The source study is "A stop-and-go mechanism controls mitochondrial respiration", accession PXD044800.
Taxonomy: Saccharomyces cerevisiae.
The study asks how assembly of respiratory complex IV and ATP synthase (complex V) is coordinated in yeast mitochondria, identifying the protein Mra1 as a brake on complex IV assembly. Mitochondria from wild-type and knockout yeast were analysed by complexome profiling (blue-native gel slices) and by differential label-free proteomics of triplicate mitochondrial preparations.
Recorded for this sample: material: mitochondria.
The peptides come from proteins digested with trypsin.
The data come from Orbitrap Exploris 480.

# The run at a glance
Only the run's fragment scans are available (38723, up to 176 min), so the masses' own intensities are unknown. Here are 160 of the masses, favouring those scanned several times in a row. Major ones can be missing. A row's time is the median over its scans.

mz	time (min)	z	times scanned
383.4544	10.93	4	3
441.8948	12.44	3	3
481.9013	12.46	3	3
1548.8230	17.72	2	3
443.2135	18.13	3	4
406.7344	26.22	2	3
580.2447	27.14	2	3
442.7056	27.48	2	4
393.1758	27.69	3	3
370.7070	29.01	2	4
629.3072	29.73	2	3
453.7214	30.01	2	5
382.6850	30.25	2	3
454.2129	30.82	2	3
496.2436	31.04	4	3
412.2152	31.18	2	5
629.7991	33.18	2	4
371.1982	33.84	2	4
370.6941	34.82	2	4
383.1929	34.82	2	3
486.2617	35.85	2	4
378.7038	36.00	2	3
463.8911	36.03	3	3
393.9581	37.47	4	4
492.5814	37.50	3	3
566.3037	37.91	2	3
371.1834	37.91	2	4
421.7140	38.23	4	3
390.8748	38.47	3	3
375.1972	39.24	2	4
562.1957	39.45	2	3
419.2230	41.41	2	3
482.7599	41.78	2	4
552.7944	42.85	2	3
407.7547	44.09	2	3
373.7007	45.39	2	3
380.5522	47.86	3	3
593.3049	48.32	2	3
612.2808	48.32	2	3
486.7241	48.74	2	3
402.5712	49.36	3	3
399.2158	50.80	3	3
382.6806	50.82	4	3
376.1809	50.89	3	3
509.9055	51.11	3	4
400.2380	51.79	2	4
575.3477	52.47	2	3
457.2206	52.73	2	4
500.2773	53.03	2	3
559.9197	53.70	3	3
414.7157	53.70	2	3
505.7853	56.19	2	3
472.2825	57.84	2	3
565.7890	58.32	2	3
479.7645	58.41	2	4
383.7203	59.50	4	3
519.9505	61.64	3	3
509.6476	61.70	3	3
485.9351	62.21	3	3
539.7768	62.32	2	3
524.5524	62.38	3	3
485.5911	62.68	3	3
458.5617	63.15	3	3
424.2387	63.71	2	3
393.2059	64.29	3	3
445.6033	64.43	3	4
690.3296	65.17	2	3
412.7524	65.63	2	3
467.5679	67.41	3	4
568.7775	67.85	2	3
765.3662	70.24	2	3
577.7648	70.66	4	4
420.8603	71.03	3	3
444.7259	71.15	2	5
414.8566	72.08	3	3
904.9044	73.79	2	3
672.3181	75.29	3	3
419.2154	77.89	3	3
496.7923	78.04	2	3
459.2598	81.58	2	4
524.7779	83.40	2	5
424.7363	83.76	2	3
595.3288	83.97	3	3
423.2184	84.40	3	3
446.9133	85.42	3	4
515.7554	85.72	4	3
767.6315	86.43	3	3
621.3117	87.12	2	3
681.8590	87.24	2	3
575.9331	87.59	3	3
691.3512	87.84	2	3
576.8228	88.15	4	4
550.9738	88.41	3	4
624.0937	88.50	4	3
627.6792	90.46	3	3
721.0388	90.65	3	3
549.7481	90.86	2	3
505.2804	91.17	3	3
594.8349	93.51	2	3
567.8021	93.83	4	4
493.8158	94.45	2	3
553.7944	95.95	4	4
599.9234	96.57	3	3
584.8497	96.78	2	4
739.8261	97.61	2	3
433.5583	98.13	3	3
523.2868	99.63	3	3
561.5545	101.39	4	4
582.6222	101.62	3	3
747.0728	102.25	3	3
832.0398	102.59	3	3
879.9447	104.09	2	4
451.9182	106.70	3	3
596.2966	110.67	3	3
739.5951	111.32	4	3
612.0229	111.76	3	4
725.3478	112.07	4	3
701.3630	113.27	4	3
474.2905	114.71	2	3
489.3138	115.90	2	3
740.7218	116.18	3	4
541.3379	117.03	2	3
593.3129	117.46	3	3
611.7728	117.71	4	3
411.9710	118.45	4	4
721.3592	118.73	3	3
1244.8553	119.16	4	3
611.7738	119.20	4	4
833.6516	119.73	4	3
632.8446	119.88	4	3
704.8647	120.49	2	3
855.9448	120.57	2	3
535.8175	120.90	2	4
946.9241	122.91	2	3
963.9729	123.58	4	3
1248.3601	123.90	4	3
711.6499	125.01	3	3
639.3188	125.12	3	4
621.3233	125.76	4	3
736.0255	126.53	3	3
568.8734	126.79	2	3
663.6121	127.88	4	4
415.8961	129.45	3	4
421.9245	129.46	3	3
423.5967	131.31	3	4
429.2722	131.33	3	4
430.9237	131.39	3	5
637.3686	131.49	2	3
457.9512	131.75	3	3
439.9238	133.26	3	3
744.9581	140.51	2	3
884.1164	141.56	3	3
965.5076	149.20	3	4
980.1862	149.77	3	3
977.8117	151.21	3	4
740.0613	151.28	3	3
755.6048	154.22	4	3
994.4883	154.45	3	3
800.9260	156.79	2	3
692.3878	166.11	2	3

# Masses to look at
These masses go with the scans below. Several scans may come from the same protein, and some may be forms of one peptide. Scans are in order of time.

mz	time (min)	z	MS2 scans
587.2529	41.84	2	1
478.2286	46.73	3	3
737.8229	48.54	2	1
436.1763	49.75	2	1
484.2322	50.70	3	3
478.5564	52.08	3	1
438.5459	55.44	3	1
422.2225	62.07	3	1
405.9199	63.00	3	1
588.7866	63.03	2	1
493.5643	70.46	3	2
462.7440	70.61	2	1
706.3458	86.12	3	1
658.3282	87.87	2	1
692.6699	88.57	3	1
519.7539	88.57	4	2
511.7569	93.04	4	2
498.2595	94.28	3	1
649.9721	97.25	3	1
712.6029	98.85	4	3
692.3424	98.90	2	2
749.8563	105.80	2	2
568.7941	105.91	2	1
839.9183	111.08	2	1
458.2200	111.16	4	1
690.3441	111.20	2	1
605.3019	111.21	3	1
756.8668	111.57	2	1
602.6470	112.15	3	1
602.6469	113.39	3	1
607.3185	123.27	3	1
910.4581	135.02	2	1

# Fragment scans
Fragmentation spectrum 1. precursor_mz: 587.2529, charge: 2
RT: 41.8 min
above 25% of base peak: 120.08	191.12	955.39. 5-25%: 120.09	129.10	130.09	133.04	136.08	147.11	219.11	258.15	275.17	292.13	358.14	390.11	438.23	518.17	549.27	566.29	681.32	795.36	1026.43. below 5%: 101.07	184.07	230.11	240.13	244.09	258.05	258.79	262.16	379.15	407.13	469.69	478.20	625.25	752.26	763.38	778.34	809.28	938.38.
Top hit: FAC(+57.02)NDQYQK 0.99
From: Mitochondrial 2-oxodicarboxylate carrier 2 (ODC2, Q99297)
Peak assignments: 120.08 -> Imm-F, 191.12 -> a2, 955.39 -> y7, 133.04 -> Imm-C(cam), 1026.43 -> y8, 795.36 -> y6, 147.11 -> y1, 219.11 -> b2, 129.10 -> y1-H2O, 438.23 -> y3, 275.17 -> y2, 681.32 -> y5, 566.29 -> y4, 258.15 -> y2-NH3, 130.09 -> y1-NH3, 518.17 -> C(+57.02)NDQ internal, 390.11 -> C(+57.02)ND internal, 136.08 -> Imm-Y, 292.13 -> QY internal, 549.27 -> y4-NH3, 358.14 -> NDQ internal, 478.20 -> y7++, 778.34 -> y6-NH3, 469.69 -> y7-NH3++, 244.09 -> DQ internal, 379.15 -> b3, 101.07 -> Imm-Q, 938.38 -> y7-NH3

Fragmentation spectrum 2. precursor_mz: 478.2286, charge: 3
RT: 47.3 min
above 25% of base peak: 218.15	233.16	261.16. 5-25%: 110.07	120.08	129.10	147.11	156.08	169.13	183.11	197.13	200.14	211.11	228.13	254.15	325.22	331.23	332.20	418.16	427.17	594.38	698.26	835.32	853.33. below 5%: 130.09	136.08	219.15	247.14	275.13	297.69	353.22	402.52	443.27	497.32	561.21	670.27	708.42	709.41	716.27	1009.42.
Top hit: LNPVGVPNDD(-18.01)HHH 0.20 / LNPVGVPND(-18.01)DHHH 0.20 / none of these 0.60
The site of the modification is ambiguous.
From: Cytochrome c oxidase subunit 4, mitochondrial (COX4, P04037), if the peptide is right
Peak assignments for the first candidate: 853.33 -> y7, 200.14 -> a2, 427.17 -> y7++, 254.15 -> PVG internal, 698.26 -> PNDD(-18.01)HH internal, 228.13 -> b2, 110.07 -> Imm-H, 418.16 -> y7-H2O++, 156.08 -> y1, 211.11 -> b2-NH3, 835.32 -> y7-H2O, 1009.42 -> y9, 353.22 -> PVGV internal, 561.21 -> PNDD(-18.01)H internal, 275.13 -> y2-H2O, 402.52 -> y11+++

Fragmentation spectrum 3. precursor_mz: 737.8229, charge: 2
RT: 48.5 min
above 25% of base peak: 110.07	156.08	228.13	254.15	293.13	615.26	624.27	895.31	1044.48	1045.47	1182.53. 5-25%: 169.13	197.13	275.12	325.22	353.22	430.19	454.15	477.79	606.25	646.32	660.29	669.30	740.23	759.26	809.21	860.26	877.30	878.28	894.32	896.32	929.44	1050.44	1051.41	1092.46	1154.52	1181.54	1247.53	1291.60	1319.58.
Top hit: LNPVGVPNDDHHH with an aluminium ion in place of three protons (+23.958 Da) (unlocalised) 0.90
From: Cytochrome c oxidase subunit 4, mitochondrial (COX4, P04037)
Peak assignments: 156.08 -> y1, 110.07 -> Imm-H, 895.31 -> y7, 228.13 -> b2, 1045.47 -> b10, 1182.53 -> b11, 254.15 -> PVG internal, 615.26 -> y11-H2O++, 293.13 -> y2, 275.12 -> y2-H2O, 1051.41 -> y9, 169.13 -> PV-CO internal, 1319.58 -> b12, 353.22 -> PVGV internal, 430.19 -> y3, 877.30 -> y7-H2O, 1247.53 -> y11, 197.13 -> PV internal, 878.28 -> y7-NH3, 660.29 -> b12++, 1154.52 -> a11

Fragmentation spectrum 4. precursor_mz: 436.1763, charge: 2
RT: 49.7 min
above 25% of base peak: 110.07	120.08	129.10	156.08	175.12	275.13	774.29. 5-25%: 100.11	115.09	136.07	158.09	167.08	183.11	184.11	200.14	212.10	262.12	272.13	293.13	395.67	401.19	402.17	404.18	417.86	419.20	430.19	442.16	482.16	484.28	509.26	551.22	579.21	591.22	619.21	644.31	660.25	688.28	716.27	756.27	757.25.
Relative to scan 3, this peptide measures about 603.29 Da lighter. The peaks in common include that scan's y1, y2 and y3.
Top hit: PNDDHHH 0.95
From: Cytochrome c oxidase subunit 4, mitochondrial (COX4, P04037)
Peak assignments: 156.08 -> y1, 110.07 -> Imm-H, 275.13 -> y2-H2O, 774.29 -> y6, 293.13 -> y2, 430.19 -> y3, 579.21 -> b5, 688.28 -> a6, 716.27 -> b6, 442.16 -> b4, 660.25 -> y5, 757.25 -> y6-NH3, 756.27 -> y6-H2O, 482.16 -> NDDH internal, 212.10 -> b2, 184.11 -> a2

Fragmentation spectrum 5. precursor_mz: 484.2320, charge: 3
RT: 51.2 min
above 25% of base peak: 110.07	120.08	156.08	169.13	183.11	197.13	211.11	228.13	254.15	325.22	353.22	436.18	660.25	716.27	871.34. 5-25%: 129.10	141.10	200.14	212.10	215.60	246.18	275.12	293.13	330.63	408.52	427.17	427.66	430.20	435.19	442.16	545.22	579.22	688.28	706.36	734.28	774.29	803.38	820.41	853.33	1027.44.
Against scan 3, this peptide measures about 23.96 Da lighter. Shared peaks include scan 3's b2, y1, y2 and y3. Moved by the same mass: that scan's y7 to 871.34, y9 to 1027.44.
Top hit: LNPVGVPNDDHHH 0.99
From: Cytochrome c oxidase subunit 4, mitochondrial (COX4, P04037)
Peak assignments: 871.34 -> y7, 436.18 -> y7++, 169.13 -> PV-CO internal, 254.15 -> PVG internal, 228.13 -> b2, 110.07 -> Imm-H, 156.08 -> y1, 197.13 -> PV internal, 211.11 -> b2-NH3, 660.25 -> y5, 716.27 -> PNDDHH internal, 353.22 -> PVGV internal, 1027.44 -> y9, 275.12 -> y2-H2O, 427.17 -> y7-H2O++, 430.20 -> y3, 853.33 -> y7-H2O, 774.29 -> y6, 200.14 -> a2, 545.22 -> y4, 408.52 -> y11+++, 212.10 -> NP internal, 293.13 -> y2, 427.66 -> y7-NH3++, 579.22 -> PNDDH internal, 330.63 -> y5++, 442.16 -> PNDD internal, 215.60 -> y3++

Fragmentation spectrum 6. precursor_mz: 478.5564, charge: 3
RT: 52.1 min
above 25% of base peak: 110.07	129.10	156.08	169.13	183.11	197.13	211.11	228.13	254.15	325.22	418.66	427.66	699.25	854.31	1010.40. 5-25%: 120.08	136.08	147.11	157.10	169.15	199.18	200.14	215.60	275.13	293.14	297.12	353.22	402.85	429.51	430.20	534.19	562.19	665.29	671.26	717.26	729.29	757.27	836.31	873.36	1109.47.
Against scan 5, the neutral mass is about 17.03 Da lighter. The peaks in common include scan 5's b2, y1, y2, y3 and y3++. Moved by the same mass, divided by the ion's charge: scan 5's y6 to 757.27, y7 to 854.31, y7++ to 427.66, y9 to 1010.40, y11+++ to 402.85.
Top hit: LNPVGVPN(-17.03)DDHHH 0.70 / none of these 0.30
From: Cytochrome c oxidase subunit 4, mitochondrial (COX4, P04037), if the peptide is right
Peak assignments: 427.66 -> y7++, 854.31 -> y7, 169.13 -> PV-CO internal, 129.10 -> VG-CO internal, 254.15 -> PVG internal, 110.07 -> Imm-H, 156.08 -> y1, 699.25 -> PN(-17.03)DDHH internal, 228.13 -> b2, 197.13 -> PV internal, 211.11 -> b2-NH3, 1010.40 -> y9, 418.66 -> y7-H2O++, 275.13 -> y2-H2O, 200.14 -> a2, 562.19 -> PN(-17.03)DDH internal, 402.85 -> y11+++, 836.31 -> y7-H2O, 430.20 -> y3, 293.14 -> y2, 353.22 -> PVGV internal, 215.60 -> y3++, 1109.47 -> y10, 157.10 -> VG internal, 757.27 -> y6

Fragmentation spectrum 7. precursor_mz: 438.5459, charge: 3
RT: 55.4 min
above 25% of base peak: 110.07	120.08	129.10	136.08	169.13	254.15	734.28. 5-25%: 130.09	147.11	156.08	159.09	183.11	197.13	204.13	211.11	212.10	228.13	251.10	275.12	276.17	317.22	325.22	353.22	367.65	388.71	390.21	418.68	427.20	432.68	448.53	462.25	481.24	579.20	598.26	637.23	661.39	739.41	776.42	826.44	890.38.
Relative to scan 5, the neutral mass is about 137.06 Da lighter. Recurring here: scan 5's b2 and y1. Shifted by that mass, divided by the ion's charge: scan 5's y6 to 637.23 (y5 here), y7 to 734.28 (y6 here), y7++ to 367.65 (y6++ here), y9 to 890.38 (y8 here).
Top hit: LNPVGVPNDDHH 0.90
From: Cytochrome c oxidase subunit 4, mitochondrial (COX4, P04037)
Peak assignments: 734.28 -> y6, 110.07 -> Imm-H, 156.08 -> y1, 367.65 -> y6++, 228.13 -> b2, 890.38 -> y8, 211.11 -> b2-NH3, 637.23 -> y5, 275.12 -> y2-H2O

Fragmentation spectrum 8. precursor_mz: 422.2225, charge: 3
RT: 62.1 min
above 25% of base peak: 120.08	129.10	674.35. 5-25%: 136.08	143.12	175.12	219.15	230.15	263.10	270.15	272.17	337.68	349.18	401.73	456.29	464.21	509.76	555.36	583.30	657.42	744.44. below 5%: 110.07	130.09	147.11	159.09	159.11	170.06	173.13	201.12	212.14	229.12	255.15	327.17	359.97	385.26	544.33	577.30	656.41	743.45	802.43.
Top hit: VFDTKPLDSSR 0.99
From: Cytochrome c oxidase subunit 4, mitochondrial (COX4, P04037)
Peak assignments: 674.35 -> y6, 120.08 -> Imm-F, 219.15 -> a2, 230.15 -> TK internal, 349.18 -> y3, 583.30 -> y10++, 401.73 -> y7++, 263.10 -> FD internal, 337.68 -> y6++, 509.76 -> y9++, 175.12 -> y1, 464.21 -> y4, 212.14 -> TK-H2O internal, 201.12 -> LD-CO internal, 577.30 -> y5, 229.12 -> LD internal

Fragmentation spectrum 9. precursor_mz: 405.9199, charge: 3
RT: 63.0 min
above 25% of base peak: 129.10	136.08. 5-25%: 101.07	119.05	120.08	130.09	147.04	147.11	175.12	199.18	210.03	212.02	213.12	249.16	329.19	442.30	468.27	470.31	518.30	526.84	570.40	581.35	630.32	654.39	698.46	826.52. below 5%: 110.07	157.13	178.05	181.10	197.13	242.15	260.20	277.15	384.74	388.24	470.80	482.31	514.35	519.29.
Top hit: YLLQQKPVVK 0.99
From: Cytochrome c oxidase subunit 4, mitochondrial (COX4, P04037)
Peak assignments: 136.08 -> Imm-Y, 129.10 -> y1-H2O, 249.16 -> a2, 147.11 -> y1, 130.09 -> y1-NH3, 470.31 -> y8++, 698.46 -> y6, 442.30 -> y4, 518.30 -> b4, 526.84 -> y9++, 570.40 -> y5, 826.52 -> y7, 101.07 -> Imm-Q, 277.15 -> b2, 242.15 -> LQ internal, 197.13 -> PV internal

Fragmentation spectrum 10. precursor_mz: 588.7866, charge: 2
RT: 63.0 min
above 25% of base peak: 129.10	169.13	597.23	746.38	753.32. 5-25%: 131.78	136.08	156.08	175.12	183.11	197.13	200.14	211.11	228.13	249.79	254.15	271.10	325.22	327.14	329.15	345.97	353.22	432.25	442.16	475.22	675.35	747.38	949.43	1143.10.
Relative to scan 7, this peptide measures about 137.06 Da lighter. Recurring here: that scan's b2 and y1. Moved by the same mass: that scan's y6 to 597.23 (y5 here), y8 to 753.32 (y7 here).
Top hit: LNPVGVPNDDH 0.99
From: Cytochrome c oxidase subunit 4, mitochondrial (COX4, P04037)
Peak assignments: 597.23 -> y5, 753.32 -> y7, 169.13 -> PV-CO internal, 228.13 -> b2, 442.16 -> PNDD internal, 254.15 -> PVG internal, 949.43 -> y9, 197.13 -> PV internal, 156.08 -> y1, 211.11 -> b2-NH3, 475.22 -> y9++, 200.14 -> a2, 271.10 -> y2

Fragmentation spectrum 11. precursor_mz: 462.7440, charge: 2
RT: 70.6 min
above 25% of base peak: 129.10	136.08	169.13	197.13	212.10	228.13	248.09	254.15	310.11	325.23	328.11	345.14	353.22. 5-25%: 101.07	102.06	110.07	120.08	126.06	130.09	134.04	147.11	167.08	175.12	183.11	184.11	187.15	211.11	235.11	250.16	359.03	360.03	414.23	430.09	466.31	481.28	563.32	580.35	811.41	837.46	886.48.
Relative to scan 7, the neutral mass is about 389.14 Da lighter. The peaks in common include scan 7's b2. Shifted by that mass: scan 7's y5 to 248.09 (y2 here), y6 to 345.14 (y3 here).
Top hit: LNPVGVPND 0.99
From: Cytochrome c oxidase subunit 4, mitochondrial (COX4, P04037)
Peak assignments: 345.14 -> y3, 328.11 -> y3-NH3, 254.15 -> PVG internal, 353.22 -> PVGV internal, 228.13 -> b2, 248.09 -> y2, 580.35 -> b6, 134.04 -> y1, 563.32 -> b6-NH3, 211.11 -> b2-NH3, 481.28 -> b5

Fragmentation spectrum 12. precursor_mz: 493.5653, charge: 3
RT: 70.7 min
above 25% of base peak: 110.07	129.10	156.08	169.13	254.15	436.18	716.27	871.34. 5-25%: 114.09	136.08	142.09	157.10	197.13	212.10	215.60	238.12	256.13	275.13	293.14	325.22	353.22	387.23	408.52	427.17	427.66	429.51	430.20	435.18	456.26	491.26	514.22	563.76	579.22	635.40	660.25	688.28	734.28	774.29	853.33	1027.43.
Relative to scan 5, this peptide measures about 28.00 Da heavier. Recurring here: that scan's y3, y3++, y5, y6, y7, y7++, y9 and y11+++. Moved by the same mass: that scan's b2 to 256.13.
Top hit: (+27.99)-LNPVGVPNDDHHH 0.85 / none of these 0.15
From: Cytochrome c oxidase subunit 4, mitochondrial (COX4, P04037)
Peak assignments: 436.18 -> y7++, 871.34 -> y7, 110.07 -> Imm-H, 169.13 -> PV-CO internal, 156.08 -> y1, 254.15 -> PVG internal, 716.27 -> PNDDHH internal, 129.10 -> VG-CO internal, 197.13 -> PV internal, 275.13 -> y2-H2O, 114.09 -> a1, 353.22 -> PVGV internal, 774.29 -> y6, 427.17 -> y7-H2O++, 430.20 -> y3, 408.52 -> y11+++, 1027.43 -> y9, 579.22 -> PNDDH internal, 427.66 -> y7-NH3++, 256.13 -> b2, 491.26 -> b5-H2O, 853.33 -> y7-H2O, 142.09 -> b1, 293.14 -> y2, 660.25 -> y5, 238.12 -> b2-H2O, 212.10 -> NP internal, 563.76 -> y10++, 514.22 -> y9++, 157.10 -> VG internal, 215.60 -> y3++

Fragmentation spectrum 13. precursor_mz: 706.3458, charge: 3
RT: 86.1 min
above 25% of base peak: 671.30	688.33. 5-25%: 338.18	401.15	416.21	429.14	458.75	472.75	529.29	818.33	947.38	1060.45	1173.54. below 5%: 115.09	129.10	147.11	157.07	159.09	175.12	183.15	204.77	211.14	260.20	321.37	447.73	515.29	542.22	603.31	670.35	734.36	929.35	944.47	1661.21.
Top hit: KGTM(+15.99)K(+57.02)DPIIIESYDDYR 0.60 / K(+57.02)GTM(+15.99)KDPIIIESYDDYR 0.05 / none of these 0.35
The site of the modification is ambiguous.
From: Cytochrome c oxidase subunit 4, mitochondrial (COX4, P04037), if the peptide is right
Peak assignments for the first candidate: 1060.45 -> y8, 947.38 -> y7, 818.33 -> y6, 338.18 -> y2, 1173.54 -> y9, 472.75 -> b8++, 529.29 -> b9++, 416.21 -> b7++, 734.36 -> b6, 670.35 -> b6-CH4SO, 929.35 -> y7-H2O, 175.12 -> y1

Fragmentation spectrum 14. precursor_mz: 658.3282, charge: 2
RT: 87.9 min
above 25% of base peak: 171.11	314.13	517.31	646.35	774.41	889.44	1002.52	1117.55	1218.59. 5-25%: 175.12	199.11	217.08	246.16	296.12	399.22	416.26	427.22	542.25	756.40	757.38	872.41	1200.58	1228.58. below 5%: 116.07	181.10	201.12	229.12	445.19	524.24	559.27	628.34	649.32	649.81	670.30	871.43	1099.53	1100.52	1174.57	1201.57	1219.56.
Top hit: PTDLDQETGLAR 0.99
From: Cytochrome c oxidase subunit 4, mitochondrial (COX4, P04037)
Peak assignments: 1117.55 -> y10, 889.44 -> y8, 1218.59 -> y11, 774.41 -> y7, 314.13 -> b3, 1002.52 -> y9, 171.11 -> a2, 646.35 -> y6, 517.31 -> y5, 199.11 -> b2, 542.25 -> b5, 757.38 -> y7-NH3, 296.12 -> b3-H2O, 399.22 -> a4, 175.12 -> y1, 416.26 -> y4, 1200.58 -> y11-H2O, 427.22 -> b4, 217.08 -> TD internal, 872.41 -> y8-NH3, 246.16 -> y2, 756.40 -> y7-H2O, 649.32 -> precursor-H2O++, 181.10 -> b2-H2O, 1100.52 -> y10-NH3, 201.12 -> DL-CO internal, 1099.53 -> y10-H2O, 628.34 -> y6-H2O, 445.19 -> TDLD internal, 871.43 -> y8-H2O, 649.81 -> precursor-NH3++, 1201.57 -> y11-NH3, 229.12 -> DL internal, 559.27 -> y10++, 524.24 -> b5-H2O, 670.30 -> b6

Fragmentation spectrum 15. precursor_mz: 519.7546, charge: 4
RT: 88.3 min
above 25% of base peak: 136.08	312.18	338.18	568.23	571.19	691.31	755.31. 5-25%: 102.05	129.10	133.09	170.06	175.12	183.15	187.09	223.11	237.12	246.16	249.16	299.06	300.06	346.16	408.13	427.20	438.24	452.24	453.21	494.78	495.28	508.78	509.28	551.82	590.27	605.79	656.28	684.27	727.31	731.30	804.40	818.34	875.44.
Top hit: KGTM(+15.99)KDP(+15.99)IIIESYDDYR 0.70 / none of these 0.30
From: Cytochrome c oxidase subunit 4, mitochondrial (COX4, P04037), if the peptide is right
Peak assignments: 136.08 -> Imm-Y, 338.18 -> y2, 568.23 -> y4, 175.12 -> y1, 453.21 -> y3, 102.05 -> Imm-E, 818.34 -> y6, 452.24 -> b8++, 508.78 -> b9++, 731.30 -> y5

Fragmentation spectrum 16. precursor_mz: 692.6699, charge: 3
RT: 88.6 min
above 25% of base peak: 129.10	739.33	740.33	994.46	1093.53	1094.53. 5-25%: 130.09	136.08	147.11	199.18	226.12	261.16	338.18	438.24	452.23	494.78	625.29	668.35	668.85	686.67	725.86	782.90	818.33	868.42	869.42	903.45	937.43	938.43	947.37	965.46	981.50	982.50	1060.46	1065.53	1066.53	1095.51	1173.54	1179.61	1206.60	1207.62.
Top hit: KGTM(+15.99)KDP(+15.99)IIIESYDDYR 0.35 / none of these 0.65
From: Cytochrome c oxidase subunit 4, mitochondrial (COX4, P04037), if the peptide is right
Peak assignments: 947.37 -> y7, 1060.46 -> y8, 338.18 -> y2, 818.33 -> y6, 965.46 -> y16-H2O++, 452.23 -> b8++, 1173.54 -> y9, 136.08 -> Imm-Y, 686.67 -> precursor-H2O+++, 903.45 -> b8, 937.43 -> y15-NH3++

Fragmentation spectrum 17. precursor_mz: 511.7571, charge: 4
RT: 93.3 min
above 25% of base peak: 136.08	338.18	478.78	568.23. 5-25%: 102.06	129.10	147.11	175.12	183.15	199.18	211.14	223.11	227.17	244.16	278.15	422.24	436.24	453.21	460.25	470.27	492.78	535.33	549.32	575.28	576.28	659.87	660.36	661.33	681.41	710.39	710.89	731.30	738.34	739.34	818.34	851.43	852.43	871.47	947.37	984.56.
Top hit: KGTMKDPIIIESYDDYR 0.99
From: Cytochrome c oxidase subunit 4, mitochondrial (COX4, P04037)
Peak assignments: 136.08 -> Imm-Y, 338.18 -> y2, 568.23 -> y4, 492.78 -> b9++, 818.34 -> y6, 453.21 -> y3, 175.12 -> y1, 102.06 -> Imm-E, 984.56 -> b9, 183.15 -> PI-CO internal, 731.30 -> y5, 436.24 -> b8++, 199.18 -> II-CO internal, 871.47 -> b8, 661.33 -> b6, 211.14 -> PI internal, 549.32 -> b10++, 947.37 -> y7, 227.17 -> II internal

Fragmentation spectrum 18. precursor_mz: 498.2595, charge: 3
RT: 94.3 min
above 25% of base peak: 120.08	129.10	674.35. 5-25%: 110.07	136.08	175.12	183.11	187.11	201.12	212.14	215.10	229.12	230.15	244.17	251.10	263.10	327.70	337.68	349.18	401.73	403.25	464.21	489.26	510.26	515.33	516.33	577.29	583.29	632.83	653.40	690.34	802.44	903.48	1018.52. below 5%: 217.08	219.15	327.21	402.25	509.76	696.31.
Relative to scan 8, the neutral mass is about 228.11 Da heavier. Shared peaks include that scan's y3, y4, y5, y6, y6++, y7++, y9++ and y10++.
Top hit: IDVFDTKPLDSSR 0.99
From: Cytochrome c oxidase subunit 4, mitochondrial (COX4, P04037)
Peak assignments: 674.35 -> y6, 120.08 -> Imm-F, 229.12 -> b2, 583.29 -> y10++, 201.12 -> a2, 690.34 -> y12++, 903.48 -> y8, 1018.52 -> y9, 349.18 -> y3, 230.15 -> TK internal, 175.12 -> y1, 187.11 -> DV-CO internal, 464.21 -> y4, 212.14 -> TK-H2O internal, 577.29 -> y5, 263.10 -> FD internal, 802.44 -> y7, 632.83 -> y11++, 510.26 -> y9++ M+1, 337.68 -> y6++, 401.73 -> y7++, 215.10 -> DV internal, 509.76 -> y9++, 217.08 -> DT internal

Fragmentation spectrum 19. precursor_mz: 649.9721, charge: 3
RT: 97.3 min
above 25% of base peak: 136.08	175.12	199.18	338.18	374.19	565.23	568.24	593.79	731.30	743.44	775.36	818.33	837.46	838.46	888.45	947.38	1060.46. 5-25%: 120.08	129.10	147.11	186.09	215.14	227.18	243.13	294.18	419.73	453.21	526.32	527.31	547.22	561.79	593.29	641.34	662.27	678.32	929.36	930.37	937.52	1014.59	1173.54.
Against scan 17, the neutral mass is about 96.10 Da lighter. Recurring here: scan 17's y1, y2, y3, y4, y5, y6 and y7. Shifted by that mass: scan 17's b6 to 565.23 (b5 here), b8 to 775.36 (b7 here), b9 to 888.45 (b8 here).
Top hit: GTM(+31.99)KDPIIIESYDDYR 0.85 / none of these 0.15
From: Cytochrome c oxidase subunit 4, mitochondrial (COX4, P04037)
Peak assignments: 338.18 -> y2, 818.33 -> y6, 775.36 -> b7, 947.38 -> y7, 888.45 -> b8, 1060.46 -> y8, 199.18 -> II-CO internal, 565.23 -> b5, 568.24 -> y4, 731.30 -> y5, 136.08 -> Imm-Y, 175.12 -> y1, 929.36 -> y7-H2O, 453.21 -> y3, 1173.54 -> y9, 227.18 -> II internal, 243.13 -> IE internal, 547.22 -> b5-H2O, 215.14 -> IE-CO internal

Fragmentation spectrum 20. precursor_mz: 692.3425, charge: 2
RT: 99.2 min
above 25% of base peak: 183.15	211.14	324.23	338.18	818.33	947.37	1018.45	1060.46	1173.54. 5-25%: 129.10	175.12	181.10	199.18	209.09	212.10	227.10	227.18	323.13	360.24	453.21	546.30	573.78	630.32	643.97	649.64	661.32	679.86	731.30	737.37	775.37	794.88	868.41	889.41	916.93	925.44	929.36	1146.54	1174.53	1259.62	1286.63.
Compared with scan 17, this peptide measures about 660.33 Da lighter. Recurring here: scan 17's y1, y2, y3, y5, y6 and y7. Moved by the same mass: that scan's b8 to 211.14 (b2 here), b9 to 324.23 (b3 here).
Top hit: PIIIESYDDYR 0.99
From: Cytochrome c oxidase subunit 4, mitochondrial (COX4, P04037)
Peak assignments: 1173.54 -> y9, 183.15 -> a2, 211.14 -> b2, 1060.46 -> y8, 947.37 -> y7, 338.18 -> y2, 324.23 -> b3, 818.33 -> y6, 1286.63 -> y10, 453.21 -> y3, 175.12 -> y1, 929.36 -> y7-H2O, 199.18 -> II-CO internal, 731.30 -> y5, 227.18 -> II internal

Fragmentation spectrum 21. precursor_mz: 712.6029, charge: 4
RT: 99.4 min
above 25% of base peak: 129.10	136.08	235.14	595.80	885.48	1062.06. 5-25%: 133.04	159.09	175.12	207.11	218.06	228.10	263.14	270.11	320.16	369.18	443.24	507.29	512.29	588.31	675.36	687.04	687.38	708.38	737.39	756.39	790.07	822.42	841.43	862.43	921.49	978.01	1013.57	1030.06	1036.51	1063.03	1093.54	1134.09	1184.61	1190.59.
Top hit: YVGC(+57.02)TGSPAGSHTIM(+15.99)WLKPTVNEVAR 0.90
From: Cytochrome c oxidase subunit 4, mitochondrial (COX4, P04037)
Peak assignments: 235.14 -> a2, 136.08 -> Imm-Y, 885.48 -> y8, 1062.06 -> y19++, 1013.57 -> y9, 708.38 -> y19+++, 263.14 -> b2, 1030.06 -> y19-CH4SO++, 687.38 -> y6, 218.06 -> GC(+57.02) internal, 443.24 -> y8++, 978.01 -> y17++, 1134.09 -> y21++, 1184.61 -> y22++, 862.43 -> y24+++, 790.07 -> y22+++, 756.39 -> y21+++, 320.16 -> b3, 588.31 -> y5, 159.09 -> Imm-W, 175.12 -> y1, 737.39 -> y20+++, 133.04 -> Imm-C(cam), 507.29 -> y9++

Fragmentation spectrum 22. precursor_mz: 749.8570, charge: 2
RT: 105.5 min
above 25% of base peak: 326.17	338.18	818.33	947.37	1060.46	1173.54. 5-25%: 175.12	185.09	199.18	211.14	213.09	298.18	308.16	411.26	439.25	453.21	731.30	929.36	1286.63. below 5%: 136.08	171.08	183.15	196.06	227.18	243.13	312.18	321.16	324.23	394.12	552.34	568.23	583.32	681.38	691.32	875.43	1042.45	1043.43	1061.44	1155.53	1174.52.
Relative to scan 20, the neutral mass is about 115.03 Da heavier. Recurring here: that scan's y2, y3, y5, y6, y7, y8, y9 and y10. Shifted by that mass: scan 20's b2 to 326.17 (b3 here), b3 to 439.25 (b4 here).
Top hit: DPIIIESYDDYR 0.99
From: Cytochrome c oxidase subunit 4, mitochondrial (COX4, P04037)
Peak assignments: 1060.46 -> y8, 1173.54 -> y9, 326.17 -> b3, 947.37 -> y7, 338.18 -> y2, 818.33 -> y6, 213.09 -> b2, 439.25 -> b4, 185.09 -> a2, 1286.63 -> y10, 453.21 -> y3, 929.36 -> y7-H2O, 175.12 -> y1, 211.14 -> PI internal, 199.18 -> II-CO internal, 308.16 -> b3-H2O, 731.30 -> y5, 298.18 -> a3, 411.26 -> a4, 183.15 -> PI-CO internal, 552.34 -> b5, 324.23 -> PII internal, 227.18 -> II internal, 136.08 -> Imm-Y, 1042.45 -> y8-H2O, 321.16 -> y2-NH3, 1155.53 -> y9-H2O, 1043.43 -> y8-NH3, 681.38 -> b6, 394.12 -> YDD internal, 243.13 -> IE internal

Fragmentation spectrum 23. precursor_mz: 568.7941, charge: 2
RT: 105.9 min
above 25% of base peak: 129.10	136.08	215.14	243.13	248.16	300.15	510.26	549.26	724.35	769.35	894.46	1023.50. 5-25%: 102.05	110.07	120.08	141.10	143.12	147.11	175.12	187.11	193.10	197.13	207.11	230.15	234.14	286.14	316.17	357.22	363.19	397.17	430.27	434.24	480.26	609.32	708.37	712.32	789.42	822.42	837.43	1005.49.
Top hit: LEGIDVFDTK 0.99
From: Cytochrome c oxidase subunit 4, mitochondrial (COX4, P04037)
Peak assignments: 894.46 -> y8, 215.14 -> a2, 724.35 -> y6, 243.13 -> b2, 510.26 -> y4, 248.16 -> y2, 129.10 -> y1-H2O, 300.15 -> b3, 1023.50 -> y9, 363.19 -> y3, 609.32 -> y5, 102.05 -> Imm-E, 120.08 -> Imm-F, 286.14 -> GID internal, 147.11 -> y1, 837.43 -> y7, 1005.49 -> y9-H2O, 230.15 -> y2-H2O

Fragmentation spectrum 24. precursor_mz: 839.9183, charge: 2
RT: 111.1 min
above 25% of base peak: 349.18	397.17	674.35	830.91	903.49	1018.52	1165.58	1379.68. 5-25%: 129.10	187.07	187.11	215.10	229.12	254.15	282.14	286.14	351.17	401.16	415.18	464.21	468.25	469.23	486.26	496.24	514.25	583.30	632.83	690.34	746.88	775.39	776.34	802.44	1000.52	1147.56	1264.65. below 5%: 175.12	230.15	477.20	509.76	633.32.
Compared with scan 18, the neutral mass is about 186.07 Da heavier. Shared peaks include scan 18's y6, y7, y8, y9, y9++, y10++, y11++ and y12++. Moved by the same mass: scan 18's b2 to 415.18 (b4 here).
Top hit: EGIDVFDTKPLDSSR 0.99
From: Cytochrome c oxidase subunit 4, mitochondrial (COX4, P04037)
Peak assignments: 1165.58 -> y10, 674.35 -> y6, 1018.52 -> y9, 903.49 -> y8, 830.91 -> precursor-H2O++, 349.18 -> y3, 397.17 -> b4-H2O, 1379.68 -> y12, 415.18 -> b4, 802.44 -> y7, 1264.65 -> y11, 690.34 -> y12++, 632.83 -> y11++, 583.30 -> y10++, 486.26 -> a5, 282.14 -> b3-H2O, 187.07 -> b2, 496.24 -> b5-H2O, 514.25 -> b5, 775.39 -> y14++, 746.88 -> y13++, 187.11 -> DV-CO internal, 215.10 -> DV internal, 229.12 -> ID internal, 776.34 -> b7, 286.14 -> GID internal, 464.21 -> y4, 175.12 -> y1, 477.20 -> DVFD internal, 509.76 -> y9++, 230.15 -> TK internal

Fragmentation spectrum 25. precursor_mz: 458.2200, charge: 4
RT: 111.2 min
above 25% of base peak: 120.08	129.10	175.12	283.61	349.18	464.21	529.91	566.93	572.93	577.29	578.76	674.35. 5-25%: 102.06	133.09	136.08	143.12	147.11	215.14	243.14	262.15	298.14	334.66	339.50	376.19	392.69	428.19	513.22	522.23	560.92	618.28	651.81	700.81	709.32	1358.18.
Relative to scan 24, the neutral mass is about 151.03 Da heavier. The peaks in common include that scan's y1, y3, y4 and y6.
Top hit: LEGIDVFDTKPLDSSR and a calcium ion in place of two protons (+37.947 Da), position not fixed by the fragments 0.90
From: Cytochrome c oxidase subunit 4, mitochondrial (COX4, P04037)
Peak assignments: 464.21 -> y4, 674.35 -> y6, 120.08 -> Imm-F, 349.18 -> y3, 577.29 -> y5, 175.12 -> y1, 529.91 -> y14+++, 572.93 -> y15+++, 578.76 -> b10++, 709.32 -> y12++, 618.28 -> b11-H2O++, 700.81 -> y12-NH3++, 262.15 -> y2, 102.06 -> Imm-E, 215.14 -> a2, 243.14 -> b2

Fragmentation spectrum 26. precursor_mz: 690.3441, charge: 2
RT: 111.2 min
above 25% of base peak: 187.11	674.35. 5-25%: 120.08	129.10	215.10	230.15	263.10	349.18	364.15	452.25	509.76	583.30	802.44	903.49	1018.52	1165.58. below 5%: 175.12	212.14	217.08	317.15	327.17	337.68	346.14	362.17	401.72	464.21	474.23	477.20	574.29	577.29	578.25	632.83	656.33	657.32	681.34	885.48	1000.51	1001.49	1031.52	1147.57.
Compared with scan 18, this peptide measures about 113.08 Da lighter. The peaks in common include that scan's y6++, y7, y7++, y8, y9, y9++, y10++ and y11++.
Top hit: DVFDTKPLDSSR 0.99
From: Cytochrome c oxidase subunit 4, mitochondrial (COX4, P04037)
Peak assignments: 674.35 -> y6, 187.11 -> a2, 1018.52 -> y9, 903.49 -> y8, 120.08 -> Imm-F, 583.30 -> y10++, 215.10 -> b2, 1165.58 -> y10, 802.44 -> y7, 349.18 -> y3, 230.15 -> TK internal, 509.76 -> y9++, 263.10 -> FD internal, 452.25 -> y8++, 364.15 -> FDT internal, 477.20 -> b4, 681.34 -> precursor-H2O++, 578.25 -> b5, 212.14 -> TK-H2O internal, 632.83 -> y11++, 362.17 -> b3, 337.68 -> y6++, 464.21 -> y4, 175.12 -> y1, 1000.51 -> y9-H2O, 401.72 -> y7++, 577.29 -> y5, 657.32 -> y6-NH3, 574.29 -> y10-H2O++, 217.08 -> DT internal, 656.33 -> y6-H2O, 346.14 -> FDT-H2O internal, 1001.49 -> y9-NH3, 1147.57 -> y10-H2O, 885.48 -> y8-H2O

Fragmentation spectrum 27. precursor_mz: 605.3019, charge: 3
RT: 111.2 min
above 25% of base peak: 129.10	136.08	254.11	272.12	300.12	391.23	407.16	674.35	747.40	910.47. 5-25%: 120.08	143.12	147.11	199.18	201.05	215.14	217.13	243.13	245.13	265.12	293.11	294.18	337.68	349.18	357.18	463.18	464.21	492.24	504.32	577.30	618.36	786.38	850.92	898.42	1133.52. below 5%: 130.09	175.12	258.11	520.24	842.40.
Top hit: LEGIDVFDTKPLDSSR, carrying a sodium ion in place of a proton (+21.982 Da) at an undetermined site 0.40 / none of these 0.60
From: Cytochrome c oxidase subunit 4, mitochondrial (COX4, P04037), if the peptide is right
Peak assignments: 674.35 -> y6, 786.38 -> y14++, 215.14 -> a2, 337.68 -> y6++, 349.18 -> y3, 850.92 -> y15++, 464.21 -> y4, 577.30 -> y5, 243.13 -> b2, 120.08 -> Imm-F, 175.12 -> y1, 842.40 -> y15-NH3++

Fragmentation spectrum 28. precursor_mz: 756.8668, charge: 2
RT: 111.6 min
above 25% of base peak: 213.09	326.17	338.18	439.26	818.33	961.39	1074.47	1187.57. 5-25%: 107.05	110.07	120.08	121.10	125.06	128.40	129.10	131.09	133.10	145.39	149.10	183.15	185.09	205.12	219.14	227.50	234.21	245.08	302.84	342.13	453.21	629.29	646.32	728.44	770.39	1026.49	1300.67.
Compared with scan 22, this peptide measures about 14.02 Da heavier. Shared peaks include scan 22's b2, b3, b4, y2, y3 and y6. Moved by the same mass: that scan's y7 to 961.39, y8 to 1074.47, y9 to 1187.57.
Top hit: DPIIIE(+14.02)SYDDYR 0.90
From: Cytochrome c oxidase subunit 4, mitochondrial (COX4, P04037)
Peak assignments: 1074.47 -> y8, 961.39 -> y7, 326.17 -> b3, 1187.57 -> y9, 338.18 -> y2, 213.09 -> b2, 439.26 -> b4, 818.33 -> y6, 185.09 -> a2, 453.21 -> y3

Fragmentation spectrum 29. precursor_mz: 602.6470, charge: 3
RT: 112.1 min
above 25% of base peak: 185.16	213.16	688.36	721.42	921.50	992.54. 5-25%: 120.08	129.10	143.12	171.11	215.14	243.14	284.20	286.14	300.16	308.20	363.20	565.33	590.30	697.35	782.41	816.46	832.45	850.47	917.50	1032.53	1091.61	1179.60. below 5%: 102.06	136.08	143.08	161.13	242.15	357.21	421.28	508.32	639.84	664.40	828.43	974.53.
Against scan 23, this peptide measures about 669.35 Da heavier. The peaks in common include scan 23's b2 and b3. Shifted by that mass: scan 23's y1 to 816.46 (y7 here), y2 to 917.50 (y8 here), y3 to 1032.53 (y9 here), y4 to 1179.60 (y10 here).
Top hit: LEGIDVFDTKPLDSSR(+14.02) 0.70 / LEGIDVFDTKPLD(+14.02)SSR 0.15 / none of these 0.15
The site of the modification is ambiguous.
From: Cytochrome c oxidase subunit 4, mitochondrial (COX4, P04037)
Peak assignments for the first candidate: 688.36 -> y6, 215.14 -> a2, 1179.60 -> y10, 917.50 -> y8, 1032.53 -> y9, 782.41 -> y14++, 286.14 -> GID internal, 697.35 -> y12++, 243.14 -> b2, 363.20 -> y3, 300.16 -> b3, 590.30 -> y10++, 816.46 -> y7, 120.08 -> Imm-F, 102.06 -> Imm-E, 639.84 -> y11++

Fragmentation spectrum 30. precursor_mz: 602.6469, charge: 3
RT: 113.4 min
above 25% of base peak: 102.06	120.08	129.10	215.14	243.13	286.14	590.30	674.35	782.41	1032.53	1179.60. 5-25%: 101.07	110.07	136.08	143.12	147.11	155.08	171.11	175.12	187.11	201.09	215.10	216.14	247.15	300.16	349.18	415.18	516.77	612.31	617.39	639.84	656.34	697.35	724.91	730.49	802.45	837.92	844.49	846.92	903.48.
Top hit: no reliable match

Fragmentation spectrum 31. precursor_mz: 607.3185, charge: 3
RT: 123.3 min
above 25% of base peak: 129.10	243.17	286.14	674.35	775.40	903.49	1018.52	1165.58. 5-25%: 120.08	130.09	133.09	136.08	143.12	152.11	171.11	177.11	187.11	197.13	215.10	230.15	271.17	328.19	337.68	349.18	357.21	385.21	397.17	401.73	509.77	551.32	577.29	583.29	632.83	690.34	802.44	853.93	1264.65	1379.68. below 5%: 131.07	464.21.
Top hit: no peptide assigned

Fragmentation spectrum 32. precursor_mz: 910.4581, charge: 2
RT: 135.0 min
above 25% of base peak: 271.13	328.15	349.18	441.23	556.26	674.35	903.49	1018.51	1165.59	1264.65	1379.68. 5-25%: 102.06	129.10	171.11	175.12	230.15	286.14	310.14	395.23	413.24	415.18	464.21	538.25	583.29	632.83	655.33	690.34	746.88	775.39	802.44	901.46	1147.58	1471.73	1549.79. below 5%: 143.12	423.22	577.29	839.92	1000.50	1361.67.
Against scan 25, this peptide measures about 9.95 Da lighter. Recurring here: that scan's y1, y3, y4, y5 and y6.
Top hit: (+27.99)-LEGIDVFDTKPLDSSR 0.85 / none of these 0.15
From: Cytochrome c oxidase subunit 4, mitochondrial (COX4, P04037)
Peak assignments: 674.35 -> y6, 328.15 -> b3, 1165.59 -> y10, 1379.68 -> y12, 903.49 -> y8, 441.23 -> b4, 1018.51 -> y9, 271.13 -> b2, 349.18 -> y3, 556.26 -> b5, 1264.65 -> y11, 802.44 -> y7, 286.14 -> GID internal, 632.83 -> y11++, 775.39 -> y14++, 690.34 -> y12++, 901.46 -> precursor-H2O++, 583.29 -> y10++, 538.25 -> b5-H2O, 413.24 -> a4, 655.33 -> b6, 175.12 -> y1, 464.21 -> y4, 102.06 -> Imm-E, 415.18 -> EGID internal, 1549.79 -> y14, 1147.58 -> y10-H2O, 1471.73 -> b13, 230.15 -> TK internal, 746.88 -> y13++, 310.14 -> b3-H2O, 171.11 -> GI internal, 577.29 -> y5, 1361.67 -> y12-H2O, 143.12 -> GI-CO internal, 839.92 -> y15++, 1000.50 -> y9-H2O, 423.22 -> b4-H2O

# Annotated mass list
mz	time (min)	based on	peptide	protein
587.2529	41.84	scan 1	FAC(+57.02)NDQYQK	ODC2
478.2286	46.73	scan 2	LNPVGVPNDD(-18.01)HHH (only a guess)	COX4, if the peptide is right
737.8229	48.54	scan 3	LNPVGVPNDDHHH + an aluminium ion in place of three protons (+23.958 Da) (site open)	COX4
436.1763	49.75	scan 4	PNDDHHH	COX4
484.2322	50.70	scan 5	LNPVGVPNDDHHH	COX4
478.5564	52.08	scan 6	LNPVGVPN(-17.03)DDHHH (uncertain)	COX4, if the peptide is right
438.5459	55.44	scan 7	LNPVGVPNDDHH	COX4
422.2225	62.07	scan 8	VFDTKPLDSSR	COX4
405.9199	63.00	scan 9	YLLQQKPVVK	COX4
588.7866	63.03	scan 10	LNPVGVPNDDH	COX4
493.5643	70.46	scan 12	(+27.99)-LNPVGVPNDDHHH	COX4
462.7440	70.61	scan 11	LNPVGVPND	COX4
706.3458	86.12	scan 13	KGTM(+15.99)K(+57.02)DPIIIESYDDYR (uncertain)	COX4, if the peptide is right
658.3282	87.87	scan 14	PTDLDQETGLAR	COX4
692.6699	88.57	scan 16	KGTM(+15.99)KDP(+15.99)IIIESYDDYR (only a guess)	COX4, if the peptide is right
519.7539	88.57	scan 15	KGTM(+15.99)KDP(+15.99)IIIESYDDYR (uncertain)	COX4, if the peptide is right
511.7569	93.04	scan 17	KGTMKDPIIIESYDDYR	COX4
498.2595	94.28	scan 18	IDVFDTKPLDSSR	COX4
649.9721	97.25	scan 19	GTM(+31.99)KDPIIIESYDDYR	COX4
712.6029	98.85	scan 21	YVGC(+57.02)TGSPAGSHTIM(+15.99)WLKPTVNEVAR	COX4
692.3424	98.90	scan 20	PIIIESYDDYR	COX4
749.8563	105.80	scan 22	DPIIIESYDDYR	COX4
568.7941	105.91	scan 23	LEGIDVFDTK	COX4
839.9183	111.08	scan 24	EGIDVFDTKPLDSSR	COX4
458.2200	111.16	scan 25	LEGIDVFDTKPLDSSR with a calcium ion in place of two protons (+37.947 Da); the site is not settled	COX4
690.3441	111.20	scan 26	DVFDTKPLDSSR	COX4
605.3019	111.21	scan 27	LEGIDVFDTKPLDSSR with a sodium ion in place of a proton (+21.982 Da); the site is not settled (only a guess)	COX4, if the peptide is right
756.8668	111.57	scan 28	DPIIIE(+14.02)SYDDYR	COX4
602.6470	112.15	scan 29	LEGIDVFDTKPLDSSR(+14.02) (site uncertain)	COX4
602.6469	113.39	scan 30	no label	-
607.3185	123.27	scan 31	no label	-
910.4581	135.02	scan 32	(+27.99)-LEGIDVFDTKPLDSSR	COX4

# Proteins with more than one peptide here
- Scans 3, 4, 5, 7, 8, 9, 10, 11, 12, 14, 17, 18, 19, 20, 21, 22, 23, 24, 25, 26, 28, 29 and 32: 18 peptides of Cytochrome c oxidase subunit 4, mitochondrial (COX4, P04037). These scans cover residues 23-32, 57-68, 75-133 and 143-155 of its 155 residues. Scans 2, 6, 13, 15, 16 and 27 may belong here too.